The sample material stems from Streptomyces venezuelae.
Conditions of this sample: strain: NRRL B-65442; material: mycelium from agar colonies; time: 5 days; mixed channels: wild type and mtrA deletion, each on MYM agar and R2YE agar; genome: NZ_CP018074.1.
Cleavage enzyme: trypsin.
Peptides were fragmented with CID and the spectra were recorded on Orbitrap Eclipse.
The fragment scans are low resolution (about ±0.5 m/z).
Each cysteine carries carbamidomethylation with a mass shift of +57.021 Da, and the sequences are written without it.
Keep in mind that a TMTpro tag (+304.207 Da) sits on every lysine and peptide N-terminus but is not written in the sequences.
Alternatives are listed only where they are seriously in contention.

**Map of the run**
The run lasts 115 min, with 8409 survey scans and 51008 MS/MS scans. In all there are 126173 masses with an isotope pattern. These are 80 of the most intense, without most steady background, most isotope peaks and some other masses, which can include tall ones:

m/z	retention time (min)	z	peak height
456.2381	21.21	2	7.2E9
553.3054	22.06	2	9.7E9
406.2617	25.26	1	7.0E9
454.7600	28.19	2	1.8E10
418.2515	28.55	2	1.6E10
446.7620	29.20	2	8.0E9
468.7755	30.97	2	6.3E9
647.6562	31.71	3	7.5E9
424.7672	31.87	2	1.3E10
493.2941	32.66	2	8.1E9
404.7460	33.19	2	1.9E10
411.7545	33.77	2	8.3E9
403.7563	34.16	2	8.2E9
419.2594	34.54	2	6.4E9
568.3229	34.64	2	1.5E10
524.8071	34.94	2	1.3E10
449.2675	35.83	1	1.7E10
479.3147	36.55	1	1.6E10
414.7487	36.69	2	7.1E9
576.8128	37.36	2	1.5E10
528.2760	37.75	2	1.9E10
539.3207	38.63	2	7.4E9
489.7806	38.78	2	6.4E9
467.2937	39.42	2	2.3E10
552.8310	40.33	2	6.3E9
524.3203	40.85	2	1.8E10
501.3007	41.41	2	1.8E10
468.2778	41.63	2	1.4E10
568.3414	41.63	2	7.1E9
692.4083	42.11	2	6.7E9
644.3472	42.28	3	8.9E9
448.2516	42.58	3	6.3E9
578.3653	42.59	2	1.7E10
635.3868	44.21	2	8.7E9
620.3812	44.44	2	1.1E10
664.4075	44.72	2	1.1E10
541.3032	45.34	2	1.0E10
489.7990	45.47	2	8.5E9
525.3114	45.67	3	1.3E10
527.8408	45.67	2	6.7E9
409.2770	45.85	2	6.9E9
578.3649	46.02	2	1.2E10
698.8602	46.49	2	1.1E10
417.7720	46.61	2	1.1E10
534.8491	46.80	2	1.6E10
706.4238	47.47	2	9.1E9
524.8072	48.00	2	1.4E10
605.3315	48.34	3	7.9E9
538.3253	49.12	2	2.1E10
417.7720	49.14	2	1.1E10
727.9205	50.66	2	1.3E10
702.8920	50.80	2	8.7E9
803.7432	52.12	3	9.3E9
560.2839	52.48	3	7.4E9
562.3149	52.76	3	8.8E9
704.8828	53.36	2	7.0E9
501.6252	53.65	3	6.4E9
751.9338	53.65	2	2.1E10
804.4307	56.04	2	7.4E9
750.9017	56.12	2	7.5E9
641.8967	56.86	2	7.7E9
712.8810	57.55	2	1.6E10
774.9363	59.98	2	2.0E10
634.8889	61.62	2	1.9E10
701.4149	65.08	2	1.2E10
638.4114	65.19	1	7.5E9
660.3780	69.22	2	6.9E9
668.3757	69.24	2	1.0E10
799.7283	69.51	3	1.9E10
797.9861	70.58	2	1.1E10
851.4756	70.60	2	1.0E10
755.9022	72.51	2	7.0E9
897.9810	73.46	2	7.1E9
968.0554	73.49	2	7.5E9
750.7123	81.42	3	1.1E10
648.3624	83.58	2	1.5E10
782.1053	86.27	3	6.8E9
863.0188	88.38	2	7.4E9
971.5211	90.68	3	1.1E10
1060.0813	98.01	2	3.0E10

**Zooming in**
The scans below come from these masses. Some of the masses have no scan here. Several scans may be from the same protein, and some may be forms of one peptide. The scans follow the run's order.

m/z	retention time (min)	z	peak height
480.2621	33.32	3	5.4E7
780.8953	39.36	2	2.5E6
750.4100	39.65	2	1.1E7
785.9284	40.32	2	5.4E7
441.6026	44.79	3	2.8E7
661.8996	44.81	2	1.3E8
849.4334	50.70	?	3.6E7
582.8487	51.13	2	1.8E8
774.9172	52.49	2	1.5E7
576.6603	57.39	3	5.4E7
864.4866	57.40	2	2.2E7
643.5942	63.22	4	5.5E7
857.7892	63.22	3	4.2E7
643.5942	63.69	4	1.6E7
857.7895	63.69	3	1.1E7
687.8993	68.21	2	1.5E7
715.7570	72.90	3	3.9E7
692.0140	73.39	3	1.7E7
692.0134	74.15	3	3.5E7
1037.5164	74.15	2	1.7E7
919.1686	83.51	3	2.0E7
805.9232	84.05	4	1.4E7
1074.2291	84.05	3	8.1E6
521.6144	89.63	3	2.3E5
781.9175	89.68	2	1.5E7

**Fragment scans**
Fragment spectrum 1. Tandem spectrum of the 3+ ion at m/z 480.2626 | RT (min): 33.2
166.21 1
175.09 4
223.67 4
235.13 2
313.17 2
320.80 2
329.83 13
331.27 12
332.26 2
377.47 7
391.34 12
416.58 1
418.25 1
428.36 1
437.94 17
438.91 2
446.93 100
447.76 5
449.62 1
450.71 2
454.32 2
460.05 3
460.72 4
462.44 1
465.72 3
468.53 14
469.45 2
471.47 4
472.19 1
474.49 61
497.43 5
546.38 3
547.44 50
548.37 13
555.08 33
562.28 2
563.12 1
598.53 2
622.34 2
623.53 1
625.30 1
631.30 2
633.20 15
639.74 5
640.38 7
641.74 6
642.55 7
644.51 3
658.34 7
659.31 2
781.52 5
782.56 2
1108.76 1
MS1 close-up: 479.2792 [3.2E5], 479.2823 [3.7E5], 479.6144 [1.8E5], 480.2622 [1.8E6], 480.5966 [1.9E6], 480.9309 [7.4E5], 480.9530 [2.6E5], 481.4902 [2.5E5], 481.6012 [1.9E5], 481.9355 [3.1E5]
Possible identities:
#1 LEPHPDDRR	0.99
What each peak is: 175.09 is y1, 331.27 is y2, 223.67 is y3++, 658.34 is y5, 329.83 is y5++, 446.93 is y7++, 547.44 is b2, 644.51 is b3, 781.52 is b4, 391.34 is b4++, 497.43 is b6++, 555.08 is b7++, 633.20 is b8++, 640.38 is y5-H2O, 437.94 is y7-H2O++, 474.49 is precursor-H2O+++, 548.37 is b2 isotope, 659.31 is y5 isotope, 782.56 is b4 isotope

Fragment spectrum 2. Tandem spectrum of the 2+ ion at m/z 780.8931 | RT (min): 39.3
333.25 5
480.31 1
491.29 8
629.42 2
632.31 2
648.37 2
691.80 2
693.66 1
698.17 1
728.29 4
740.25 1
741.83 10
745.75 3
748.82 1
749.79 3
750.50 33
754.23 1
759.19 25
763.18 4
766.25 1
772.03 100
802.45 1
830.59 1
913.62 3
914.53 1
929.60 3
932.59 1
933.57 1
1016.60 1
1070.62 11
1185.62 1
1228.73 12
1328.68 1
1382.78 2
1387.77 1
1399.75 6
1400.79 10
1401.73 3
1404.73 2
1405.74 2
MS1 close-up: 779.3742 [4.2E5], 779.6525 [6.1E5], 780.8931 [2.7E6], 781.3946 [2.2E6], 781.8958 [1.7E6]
Possible identities:
#1 ADHMAVSPDGTR	0.99
What each peak is: 333.25 is y3, 632.31 is y6, 1070.62 is y10, 491.29 is b2, 759.19 is b4, 929.60 is b6, 1016.60 is b7, 1228.73 is b9, 772.03 is precursor-H2O++

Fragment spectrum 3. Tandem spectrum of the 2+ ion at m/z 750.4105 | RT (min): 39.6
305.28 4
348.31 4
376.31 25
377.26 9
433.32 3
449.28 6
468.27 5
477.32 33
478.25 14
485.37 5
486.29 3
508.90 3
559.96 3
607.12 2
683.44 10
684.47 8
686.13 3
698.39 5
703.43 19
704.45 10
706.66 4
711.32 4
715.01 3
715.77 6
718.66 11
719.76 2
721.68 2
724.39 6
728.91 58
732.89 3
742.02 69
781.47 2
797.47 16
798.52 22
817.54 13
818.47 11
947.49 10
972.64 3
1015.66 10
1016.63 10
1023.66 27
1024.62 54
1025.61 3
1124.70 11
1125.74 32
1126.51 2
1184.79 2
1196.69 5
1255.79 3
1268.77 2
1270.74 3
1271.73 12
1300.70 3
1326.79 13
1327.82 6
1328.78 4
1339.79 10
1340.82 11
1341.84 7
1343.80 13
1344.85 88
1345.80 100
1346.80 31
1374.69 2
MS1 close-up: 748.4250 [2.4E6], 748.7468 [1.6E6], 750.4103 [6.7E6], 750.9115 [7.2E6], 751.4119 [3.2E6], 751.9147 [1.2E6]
Possible identities:
#1 ATPENPTPAAAR	0.65
#2 other	0.35
What each peak is: 485.37 is y5, 683.44 is y7, 797.47 is y8, 1023.66 is y10, 1124.70 is y11, 376.31 is b1, 477.32 is b2, 703.43 is b4, 817.54 is b5, 1015.66 is b7, 468.27 is y5-NH3, 348.31 is a1, 449.28 is a2, 377.26 is b1 isotope, 478.25 is b2 isotope, 704.45 is b4 isotope

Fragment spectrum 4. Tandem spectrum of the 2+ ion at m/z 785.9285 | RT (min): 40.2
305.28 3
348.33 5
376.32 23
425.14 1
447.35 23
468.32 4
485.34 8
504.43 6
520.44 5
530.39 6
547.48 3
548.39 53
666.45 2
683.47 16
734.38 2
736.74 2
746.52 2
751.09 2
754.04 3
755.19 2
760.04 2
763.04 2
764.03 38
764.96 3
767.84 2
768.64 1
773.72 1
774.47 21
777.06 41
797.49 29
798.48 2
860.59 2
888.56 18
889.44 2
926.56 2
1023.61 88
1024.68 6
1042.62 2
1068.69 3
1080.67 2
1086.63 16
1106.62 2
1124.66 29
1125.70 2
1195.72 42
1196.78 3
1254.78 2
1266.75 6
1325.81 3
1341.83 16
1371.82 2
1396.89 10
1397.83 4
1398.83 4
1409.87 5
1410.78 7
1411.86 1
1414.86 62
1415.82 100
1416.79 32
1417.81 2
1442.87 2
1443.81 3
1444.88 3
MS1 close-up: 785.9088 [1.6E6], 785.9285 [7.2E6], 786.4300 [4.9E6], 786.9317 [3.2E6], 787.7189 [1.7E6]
Possible identities:
#1 AATPENPTPAAAR	0.99
What each peak is: 485.34 is y5, 683.47 is y7, 797.49 is y8, 926.56 is y9, 1023.61 is y10, 1124.66 is y11, 1195.72 is y12, 376.32 is b1, 447.35 is b2, 548.39 is b3, 774.47 is b5, 888.56 is b6, 1086.63 is b8, 1254.78 is b10, 1325.81 is b11, 1396.89 is b12, 468.32 is y5-NH3, 666.45 is y7-NH3, 1106.62 is y11-H2O, 530.39 is b3-H2O, 1068.69 is b8-H2O, 348.33 is a1, 520.44 is a3, 746.52 is a5, 777.06 is precursor-H2O++, 798.48 is y8 isotope, 889.44 is b6 isotope, 1024.68 is y10 isotope, 1125.70 is y11 isotope, 1196.78 is y12 isotope, 1397.83 is b12 isotope

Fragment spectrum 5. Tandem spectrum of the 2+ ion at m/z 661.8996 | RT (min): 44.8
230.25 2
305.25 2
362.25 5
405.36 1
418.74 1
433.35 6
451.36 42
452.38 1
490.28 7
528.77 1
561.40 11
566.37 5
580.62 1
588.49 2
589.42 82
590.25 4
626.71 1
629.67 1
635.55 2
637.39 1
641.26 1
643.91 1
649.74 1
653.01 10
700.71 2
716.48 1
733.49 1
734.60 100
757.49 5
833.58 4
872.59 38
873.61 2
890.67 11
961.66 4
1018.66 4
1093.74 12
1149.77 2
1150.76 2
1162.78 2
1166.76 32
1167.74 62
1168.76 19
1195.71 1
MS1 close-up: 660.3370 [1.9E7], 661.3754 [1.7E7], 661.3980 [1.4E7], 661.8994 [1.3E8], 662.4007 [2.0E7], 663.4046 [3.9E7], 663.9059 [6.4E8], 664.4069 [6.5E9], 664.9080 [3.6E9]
Possible identities:
#1 GAGVPADK	0.99
What each peak is: 451.36 is y1, 566.37 is y2, 734.60 is y4, 833.58 is y5, 890.67 is y6, 961.66 is y7, 362.25 is b1, 490.28 is b3, 589.42 is b4, 757.49 is b6, 872.59 is b7, 561.40 is a4, 653.01 is precursor-H2O++, 452.38 is y1 isotope, 590.25 is b4 isotope

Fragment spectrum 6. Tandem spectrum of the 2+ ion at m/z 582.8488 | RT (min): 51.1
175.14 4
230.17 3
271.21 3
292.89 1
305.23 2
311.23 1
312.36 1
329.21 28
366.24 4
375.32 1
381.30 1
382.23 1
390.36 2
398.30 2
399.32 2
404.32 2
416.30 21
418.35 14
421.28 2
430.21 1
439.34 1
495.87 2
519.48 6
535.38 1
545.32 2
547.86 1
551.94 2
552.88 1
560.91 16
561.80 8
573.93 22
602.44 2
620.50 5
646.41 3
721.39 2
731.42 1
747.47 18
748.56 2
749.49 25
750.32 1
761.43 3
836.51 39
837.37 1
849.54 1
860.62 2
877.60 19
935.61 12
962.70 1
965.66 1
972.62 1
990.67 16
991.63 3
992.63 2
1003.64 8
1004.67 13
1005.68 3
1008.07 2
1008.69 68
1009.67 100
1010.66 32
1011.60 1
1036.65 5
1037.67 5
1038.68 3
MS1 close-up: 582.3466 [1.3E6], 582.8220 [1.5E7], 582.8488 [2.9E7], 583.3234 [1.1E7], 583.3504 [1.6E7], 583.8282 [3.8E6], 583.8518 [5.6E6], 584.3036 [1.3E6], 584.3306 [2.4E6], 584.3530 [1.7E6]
Possible identities:
#1 LTTEQLR	0.99
What each peak is: 175.14 is y1, 416.30 is y3, 646.41 is y5, 747.47 is y6, 418.35 is b1, 519.48 is b2, 620.50 is b3, 749.49 is b4, 877.60 is b5, 990.67 is b6, 271.21 is y2-NH3, 602.44 is b3-H2O, 860.62 is b5-NH3, 390.36 is a1, 573.93 is precursor-H2O++, 748.56 is y6 isotope, 750.32 is b4 isotope, 991.63 is b6 isotope

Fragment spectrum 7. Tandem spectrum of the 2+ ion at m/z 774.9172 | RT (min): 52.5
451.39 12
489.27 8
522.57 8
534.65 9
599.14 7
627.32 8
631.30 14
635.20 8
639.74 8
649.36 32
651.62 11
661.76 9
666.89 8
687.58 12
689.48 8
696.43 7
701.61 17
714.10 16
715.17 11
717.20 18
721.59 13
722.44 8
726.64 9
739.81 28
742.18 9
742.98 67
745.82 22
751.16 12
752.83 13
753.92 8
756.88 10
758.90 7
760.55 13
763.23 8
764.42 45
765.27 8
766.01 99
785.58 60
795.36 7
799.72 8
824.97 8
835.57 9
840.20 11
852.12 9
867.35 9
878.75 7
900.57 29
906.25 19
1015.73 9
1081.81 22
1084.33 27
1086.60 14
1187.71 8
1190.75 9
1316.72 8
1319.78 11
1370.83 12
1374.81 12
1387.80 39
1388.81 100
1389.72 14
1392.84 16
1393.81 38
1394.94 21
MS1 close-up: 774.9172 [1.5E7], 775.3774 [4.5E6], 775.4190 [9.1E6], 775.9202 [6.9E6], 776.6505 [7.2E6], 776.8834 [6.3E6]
Possible identities:
#1 GTADDAAAVNALR	0.99
What each peak is: 785.58 is y8, 900.57 is y9, 1086.60 is y11, 1187.71 is y12, 649.36 is b4, 764.42 is b5, 835.57 is b6, 1190.75 is b10, 1374.81 is b12, 696.43 is y7-H2O, 631.30 is b4-H2O, 766.01 is precursor-H2O++, 765.27 is b5 isotope

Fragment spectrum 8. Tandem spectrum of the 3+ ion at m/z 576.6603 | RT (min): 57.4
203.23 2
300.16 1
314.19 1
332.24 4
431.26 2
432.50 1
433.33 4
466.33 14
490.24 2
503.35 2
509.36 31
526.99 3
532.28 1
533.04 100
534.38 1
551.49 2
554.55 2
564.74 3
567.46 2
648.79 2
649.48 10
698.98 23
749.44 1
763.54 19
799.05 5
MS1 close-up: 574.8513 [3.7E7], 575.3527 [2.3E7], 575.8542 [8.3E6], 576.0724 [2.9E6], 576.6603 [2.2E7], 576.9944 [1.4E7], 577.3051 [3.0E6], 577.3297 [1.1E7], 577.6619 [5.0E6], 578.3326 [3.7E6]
Possible identities:
#1 QTSDEKVEAL	0.99
What each peak is: 203.23 is y2, 332.24 is y3, 431.26 is y4, 433.33 is b1, 534.38 is b2, 649.48 is b6++, 698.98 is b7++, 763.54 is b8++, 799.05 is b9++

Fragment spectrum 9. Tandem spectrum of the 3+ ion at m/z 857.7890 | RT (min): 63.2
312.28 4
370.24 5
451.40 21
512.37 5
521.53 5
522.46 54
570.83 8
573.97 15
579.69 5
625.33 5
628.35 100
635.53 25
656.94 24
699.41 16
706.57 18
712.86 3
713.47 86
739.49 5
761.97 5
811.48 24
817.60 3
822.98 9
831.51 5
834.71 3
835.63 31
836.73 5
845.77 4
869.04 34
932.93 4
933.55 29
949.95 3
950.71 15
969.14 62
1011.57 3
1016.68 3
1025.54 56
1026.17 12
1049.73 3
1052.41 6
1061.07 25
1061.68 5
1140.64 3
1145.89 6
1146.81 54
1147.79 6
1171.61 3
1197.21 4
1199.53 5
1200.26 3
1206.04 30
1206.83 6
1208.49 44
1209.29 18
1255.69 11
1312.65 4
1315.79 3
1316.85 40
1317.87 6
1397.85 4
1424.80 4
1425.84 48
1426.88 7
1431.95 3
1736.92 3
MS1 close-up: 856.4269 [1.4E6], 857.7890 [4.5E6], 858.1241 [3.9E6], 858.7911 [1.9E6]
Possible identities:
#1 YRDGSQEN[+0.9840]GIPVDEAIAK	0.99
What each peak is: 451.40 is y1, 522.46 is y2, 635.53 is y3, 706.57 is y4, 835.63 is y5, 950.71 is y6, 1049.73 is y7, 1146.81 is y8, 573.97 is y8++, 1316.85 is y10, 1431.95 is y11, 739.49 is b3, 370.24 is b3++, 1011.57 is b6, 1140.64 is b7, 570.83 is b7++, 1255.69 is b8, 628.35 is b8++, 1312.65 is b9, 656.94 is b9++, 1425.84 is b10, 713.47 is b10++, 761.97 is b11++, 811.48 is b12++, 1736.92 is b13, 869.04 is b13++, 933.55 is b14++, 969.14 is b15++, 1025.54 is b16++, 1061.07 is b17++, 817.60 is y5-H2O, 1016.68 is b16-H2O++, 836.73 is y5 isotope, 1147.79 is y8 isotope, 1317.87 is y10 isotope, 1426.88 is b10 isotope

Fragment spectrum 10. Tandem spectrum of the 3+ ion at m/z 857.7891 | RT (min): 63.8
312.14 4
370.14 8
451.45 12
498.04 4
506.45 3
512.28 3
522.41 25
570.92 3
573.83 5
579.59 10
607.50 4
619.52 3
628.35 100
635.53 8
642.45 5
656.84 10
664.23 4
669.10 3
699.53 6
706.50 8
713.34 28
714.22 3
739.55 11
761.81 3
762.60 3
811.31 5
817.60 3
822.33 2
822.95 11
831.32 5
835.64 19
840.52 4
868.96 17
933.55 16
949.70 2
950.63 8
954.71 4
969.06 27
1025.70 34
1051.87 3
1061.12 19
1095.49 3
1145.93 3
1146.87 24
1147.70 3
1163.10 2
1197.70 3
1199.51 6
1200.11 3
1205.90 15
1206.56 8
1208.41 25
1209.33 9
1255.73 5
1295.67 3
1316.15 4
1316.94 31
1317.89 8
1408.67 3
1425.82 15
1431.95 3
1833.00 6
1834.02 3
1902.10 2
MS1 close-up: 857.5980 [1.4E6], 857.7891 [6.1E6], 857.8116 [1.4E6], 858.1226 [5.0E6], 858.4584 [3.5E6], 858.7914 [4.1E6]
Same precursor as scan 9. Recurring here: that scan's y2, y3, y4, y5, y6, y8, y10 and y11.
Possible identities:
#1 YRDGSQEN[+0.9840]GIPVDEAIAK	0.98
What each peak is: 451.45 is y1, 522.41 is y2, 635.53 is y3, 706.50 is y4, 835.64 is y5, 950.63 is y6, 1146.87 is y8, 1316.94 is y10, 1431.95 is y11, 1833.00 is y15, 739.55 is b3, 506.45 is b6++, 570.92 is b7++, 1255.73 is b8, 628.35 is b8++, 656.84 is b9++, 1425.82 is b10, 713.34 is b10++, 868.96 is b13++, 933.55 is b14++, 969.06 is b15++, 1025.70 is b16++, 1061.12 is b17++, 817.60 is y5-H2O, 607.50 is b2-NH3, 1295.67 is b9-NH3, 1147.70 is y8 isotope, 1317.89 is y10 isotope, 1834.02 is y15 isotope

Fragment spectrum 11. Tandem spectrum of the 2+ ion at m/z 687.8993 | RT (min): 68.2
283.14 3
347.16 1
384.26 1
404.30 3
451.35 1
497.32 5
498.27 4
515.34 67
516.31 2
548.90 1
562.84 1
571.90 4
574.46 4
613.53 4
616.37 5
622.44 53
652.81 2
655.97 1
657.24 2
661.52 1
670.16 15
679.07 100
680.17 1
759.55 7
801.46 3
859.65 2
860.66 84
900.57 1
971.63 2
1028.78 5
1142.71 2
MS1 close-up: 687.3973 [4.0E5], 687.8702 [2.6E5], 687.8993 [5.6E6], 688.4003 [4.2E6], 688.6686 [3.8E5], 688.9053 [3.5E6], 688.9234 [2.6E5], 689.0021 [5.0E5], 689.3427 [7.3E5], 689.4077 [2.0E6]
Possible identities:
#1 VAVNATPANTL	0.99
What each peak is: 515.34 is y5, 616.37 is y6, 801.46 is y8, 971.63 is y10, 404.30 is b1, 574.46 is b3, 759.55 is b5, 860.66 is b6, 1028.78 is b8, 1142.71 is b9, 497.32 is y5-H2O, 679.07 is precursor-H2O++, 516.31 is y5 isotope

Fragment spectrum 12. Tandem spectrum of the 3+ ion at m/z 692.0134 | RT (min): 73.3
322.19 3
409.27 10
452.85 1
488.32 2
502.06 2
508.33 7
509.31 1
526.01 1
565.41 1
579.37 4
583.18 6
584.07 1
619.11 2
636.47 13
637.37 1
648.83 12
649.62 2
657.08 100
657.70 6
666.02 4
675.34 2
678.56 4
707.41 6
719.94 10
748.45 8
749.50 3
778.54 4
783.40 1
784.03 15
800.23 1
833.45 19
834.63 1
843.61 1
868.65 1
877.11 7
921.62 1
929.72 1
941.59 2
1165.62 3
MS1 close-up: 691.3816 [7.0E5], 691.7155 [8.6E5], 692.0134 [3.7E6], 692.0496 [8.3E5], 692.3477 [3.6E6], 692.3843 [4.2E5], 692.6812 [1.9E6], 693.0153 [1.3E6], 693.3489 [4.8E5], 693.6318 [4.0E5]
Possible identities:
#1 M[+15.9949]IIAGDEDMAAGAVSFR	0.99
What each peak is: 322.19 is y2, 409.27 is y3, 508.33 is y4, 579.37 is y5, 636.47 is y6, 707.41 is y7, 565.41 is b2, 678.56 is b3, 749.50 is b4, 1165.62 is b8, 648.83 is b9++, 719.94 is b11++, 748.45 is b12++, 784.03 is b13++, 833.45 is b14++, 877.11 is b15++, 675.34 is b10-H2O++, 509.31 is y4 isotope, 637.37 is y6 isotope

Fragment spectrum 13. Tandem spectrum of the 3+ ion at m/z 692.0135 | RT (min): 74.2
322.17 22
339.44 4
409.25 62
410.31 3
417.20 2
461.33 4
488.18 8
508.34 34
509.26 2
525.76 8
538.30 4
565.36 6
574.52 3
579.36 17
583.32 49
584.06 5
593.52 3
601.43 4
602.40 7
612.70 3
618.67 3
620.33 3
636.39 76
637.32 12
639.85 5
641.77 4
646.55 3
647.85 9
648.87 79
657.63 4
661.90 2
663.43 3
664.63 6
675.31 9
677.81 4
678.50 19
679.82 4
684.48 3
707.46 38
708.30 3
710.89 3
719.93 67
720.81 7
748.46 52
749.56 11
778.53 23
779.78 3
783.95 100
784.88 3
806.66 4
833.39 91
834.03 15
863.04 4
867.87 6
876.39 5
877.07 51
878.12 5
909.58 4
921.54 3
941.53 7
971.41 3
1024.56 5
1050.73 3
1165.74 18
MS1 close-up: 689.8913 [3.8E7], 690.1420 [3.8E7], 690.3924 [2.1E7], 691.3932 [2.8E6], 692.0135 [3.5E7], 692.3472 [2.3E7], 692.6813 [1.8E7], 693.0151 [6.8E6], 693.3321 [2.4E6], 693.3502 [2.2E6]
Same precursor as scan 12. Shared peaks include that scan's b14++, b15++, y2, y3, y4, y5, y6 and y7.
Possible identities:
#1 M[+15.9949]IIAGDEDMAAGAVSFR	0.99
What each peak is: 322.17 is y2, 409.25 is y3, 508.34 is y4, 579.36 is y5, 636.39 is y6, 707.46 is y7, 909.58 is y9, 1024.56 is y10, 663.43 is y13++, 565.36 is b2, 678.50 is b3, 806.66 is b5, 921.54 is b6, 1050.73 is b7, 1165.74 is b8, 583.32 is b8++, 648.87 is b9++, 684.48 is b10++, 719.93 is b11++, 748.46 is b12++, 783.95 is b13++, 833.39 is b14++, 877.07 is b15++, 675.31 is b10-H2O++, 778.53 is y8 or a5, 410.31 is y3 isotope, 509.26 is y4 isotope, 637.32 is y6 isotope, 708.30 is y7 isotope

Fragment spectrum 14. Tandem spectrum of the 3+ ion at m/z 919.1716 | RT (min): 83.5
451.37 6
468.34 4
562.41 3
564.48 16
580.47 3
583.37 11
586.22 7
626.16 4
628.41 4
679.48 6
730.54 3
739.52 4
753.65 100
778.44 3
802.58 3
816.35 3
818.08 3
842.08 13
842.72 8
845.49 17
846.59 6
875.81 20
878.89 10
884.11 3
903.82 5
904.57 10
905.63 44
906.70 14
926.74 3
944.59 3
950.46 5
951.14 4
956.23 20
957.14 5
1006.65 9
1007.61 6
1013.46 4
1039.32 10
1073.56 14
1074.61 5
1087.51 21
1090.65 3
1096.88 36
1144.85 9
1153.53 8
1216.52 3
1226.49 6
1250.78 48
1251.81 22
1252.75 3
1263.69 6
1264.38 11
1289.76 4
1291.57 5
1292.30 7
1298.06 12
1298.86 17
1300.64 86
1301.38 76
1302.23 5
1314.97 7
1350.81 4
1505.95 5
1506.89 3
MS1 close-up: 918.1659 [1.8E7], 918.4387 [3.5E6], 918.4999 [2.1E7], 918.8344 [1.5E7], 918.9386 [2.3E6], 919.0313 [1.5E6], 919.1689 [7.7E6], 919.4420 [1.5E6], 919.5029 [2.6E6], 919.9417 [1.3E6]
Possible identities:
#1 YDFDVEKPFTPEDLK	0.99
What each peak is: 451.37 is y1, 564.48 is y2, 679.48 is y3, 905.63 is y5, 1006.65 is y6, 1250.78 is y8, 626.16 is y8++, 842.08 is y9++, 956.23 is y11++, 1144.85 is y14++, 468.34 is b1, 583.37 is b2, 730.54 is b3, 845.49 is b4, 944.59 is b5, 1073.56 is b6, 1505.95 is b7, 753.65 is b7++, 875.81 is b9++, 1039.32 is b12++, 1096.88 is b13++, 1087.51 is y13++ or b13-H2O++, 846.59 is b4 isotope, 1007.61 is y6 isotope, 1074.61 is b6 isotope, 1251.81 is y8 isotope, 1506.89 is b7 isotope

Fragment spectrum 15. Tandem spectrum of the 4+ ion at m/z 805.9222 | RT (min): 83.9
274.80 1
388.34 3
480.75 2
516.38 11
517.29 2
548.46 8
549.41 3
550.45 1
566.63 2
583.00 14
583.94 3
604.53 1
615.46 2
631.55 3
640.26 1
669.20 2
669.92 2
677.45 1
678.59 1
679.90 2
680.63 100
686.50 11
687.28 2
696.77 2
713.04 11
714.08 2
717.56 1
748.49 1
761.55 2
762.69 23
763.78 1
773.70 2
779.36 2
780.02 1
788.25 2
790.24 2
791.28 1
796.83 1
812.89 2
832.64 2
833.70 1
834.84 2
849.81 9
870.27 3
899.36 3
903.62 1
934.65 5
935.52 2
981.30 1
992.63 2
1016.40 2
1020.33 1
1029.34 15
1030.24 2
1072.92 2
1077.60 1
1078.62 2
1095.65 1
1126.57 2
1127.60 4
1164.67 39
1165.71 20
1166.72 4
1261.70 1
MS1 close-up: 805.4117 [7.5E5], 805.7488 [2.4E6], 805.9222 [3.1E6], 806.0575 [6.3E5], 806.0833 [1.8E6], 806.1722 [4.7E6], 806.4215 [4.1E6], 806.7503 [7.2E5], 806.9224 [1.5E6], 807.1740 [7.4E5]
Possible identities:
#1 VEALDAGADDYVTKPFGM[+15.9949]DELLAR	0.90
What each peak is: 1164.67 is y10, 583.00 is y10++, 849.81 is y12++, 899.36 is y13++, 773.70 is y18+++, 713.04 is b11++, 762.69 is b12++, 1029.34 is b14++, 516.38 is b8++ or b2-NH3, 1165.71 is y10 isotope

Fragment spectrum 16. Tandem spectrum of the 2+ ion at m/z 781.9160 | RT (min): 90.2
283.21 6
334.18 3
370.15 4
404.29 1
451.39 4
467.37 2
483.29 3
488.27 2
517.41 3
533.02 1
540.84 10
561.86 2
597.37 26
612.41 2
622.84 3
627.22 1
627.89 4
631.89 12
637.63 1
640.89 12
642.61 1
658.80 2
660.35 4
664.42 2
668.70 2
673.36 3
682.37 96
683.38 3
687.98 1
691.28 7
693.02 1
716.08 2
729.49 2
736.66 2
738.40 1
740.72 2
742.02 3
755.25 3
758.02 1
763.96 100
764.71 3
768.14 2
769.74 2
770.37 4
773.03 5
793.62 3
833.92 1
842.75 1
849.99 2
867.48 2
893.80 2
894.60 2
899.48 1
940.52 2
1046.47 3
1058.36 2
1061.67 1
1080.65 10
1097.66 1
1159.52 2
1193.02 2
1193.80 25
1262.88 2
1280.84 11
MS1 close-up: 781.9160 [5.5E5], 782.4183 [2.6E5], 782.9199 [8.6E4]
Possible identities:
#1 VIFETGELSTY	0.99
What each peak is: 283.21 is y2, 370.15 is y3, 483.29 is y4, 770.37 is y7, 1046.47 is y9, 517.41 is b2, 664.42 is b3, 793.62 is b4, 1080.65 is b7, 1193.80 is b8, 1280.84 is b9, 1262.88 is b9-H2O, 773.03 is precursor-H2O++

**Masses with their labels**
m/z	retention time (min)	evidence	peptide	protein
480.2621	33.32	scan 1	LEPHPDDRR	MarR family transcriptional regulator (A0A5P2ARG9)
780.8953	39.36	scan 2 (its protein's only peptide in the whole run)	ADHMAVSPDGTR	Serine/threonine protein kinase (A0A5P2B065) (rests on one peptide)
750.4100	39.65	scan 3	ATPENPTPAAAR (uncertain)	assimilatory sulfite reductase (ferredoxin) (A0A5P2ALP3), if the peptide is right
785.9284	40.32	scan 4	AATPENPTPAAAR	assimilatory sulfite reductase (ferredoxin) (A0A5P2ALP3)
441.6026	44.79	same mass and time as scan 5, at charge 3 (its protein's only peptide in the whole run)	GAGVPADK	Lipoprotein (A0A5P2AS43) (rests on one peptide)
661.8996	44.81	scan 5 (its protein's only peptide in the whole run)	GAGVPADK	Lipoprotein (A0A5P2AS43) (rests on one peptide)
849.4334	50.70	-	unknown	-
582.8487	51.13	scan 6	LTTEQLR	assimilatory sulfite reductase (ferredoxin) (A0A5P2ALP3) (or a close relative)
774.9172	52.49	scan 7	GTADDAAAVNALR	MarR family transcriptional regulator (A0A5P2ARG9)
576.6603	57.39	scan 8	QTSDEKVEAL	Transcriptional regulatory protein KdpE (A0A5P2AP39)
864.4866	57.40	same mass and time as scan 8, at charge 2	QTSDEKVEAL	Transcriptional regulatory protein KdpE (A0A5P2AP39)
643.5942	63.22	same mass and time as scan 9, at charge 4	YRDGSQEN[+0.9840]GIPVDEAIAK	thrS
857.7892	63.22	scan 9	YRDGSQEN[+0.9840]GIPVDEAIAK	thrS
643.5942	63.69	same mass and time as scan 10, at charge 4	YRDGSQEN[+0.9840]GIPVDEAIAK	thrS
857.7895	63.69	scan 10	YRDGSQEN[+0.9840]GIPVDEAIAK	thrS
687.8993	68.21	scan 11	VAVNATPANTL	deoC
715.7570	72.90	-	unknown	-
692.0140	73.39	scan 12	M[+15.9949]IIAGDEDMAAGAVSFR	thrS
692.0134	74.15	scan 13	M[+15.9949]IIAGDEDMAAGAVSFR	thrS
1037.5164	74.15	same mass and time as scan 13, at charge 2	M[+15.9949]IIAGDEDMAAGAVSFR	thrS
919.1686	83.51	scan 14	YDFDVEKPFTPEDLK	thrS
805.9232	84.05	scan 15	VEALDAGADDYVTKPFGM[+15.9949]DELLAR	Transcriptional regulatory protein KdpE (A0A5P2AP39)
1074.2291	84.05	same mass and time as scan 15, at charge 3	VEALDAGADDYVTKPFGM[+15.9949]DELLAR	Transcriptional regulatory protein KdpE (A0A5P2AP39)
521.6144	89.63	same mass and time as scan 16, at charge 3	VIFETGELSTY	deoC
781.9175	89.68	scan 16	VIFETGELSTY	deoC

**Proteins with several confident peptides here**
- Scans 1 and 7: 2 peptides of MarR family transcriptional regulator (DEJ46_17170, A0A5P2ARG9). These scans cover residues 7-19 and 86-94 of its 147 residues.
- Scans 4 and 6: 2 peptides of assimilatory sulfite reductase (ferredoxin) (DEJ46_08800, A0A5P2ALP3). These scans cover residues 2-14 and 116-122 of its 565 residues. 1 of the peptides could also come from a close relative. Scan 3 may belong here too.
- Scans 8 and 15: 2 peptides of Transcriptional regulatory protein KdpE (DEJ46_09690, A0A5P2AP39). These scans cover residues 82-111 of its 228 residues.
- Scans 9, 10, 12, 13 and 14: 3 peptides of Threonine--tRNA ligase (thrS, A0A5P2AZN8). These scans cover residues 104-118 and 613-647 of its 658 residues.
- Scans 11 and 16: 2 peptides of Deoxyribose-phosphate aldolase (deoC, A0A5P2B4B9). These scans cover residues 190-200 and 225-235 of its 319 residues.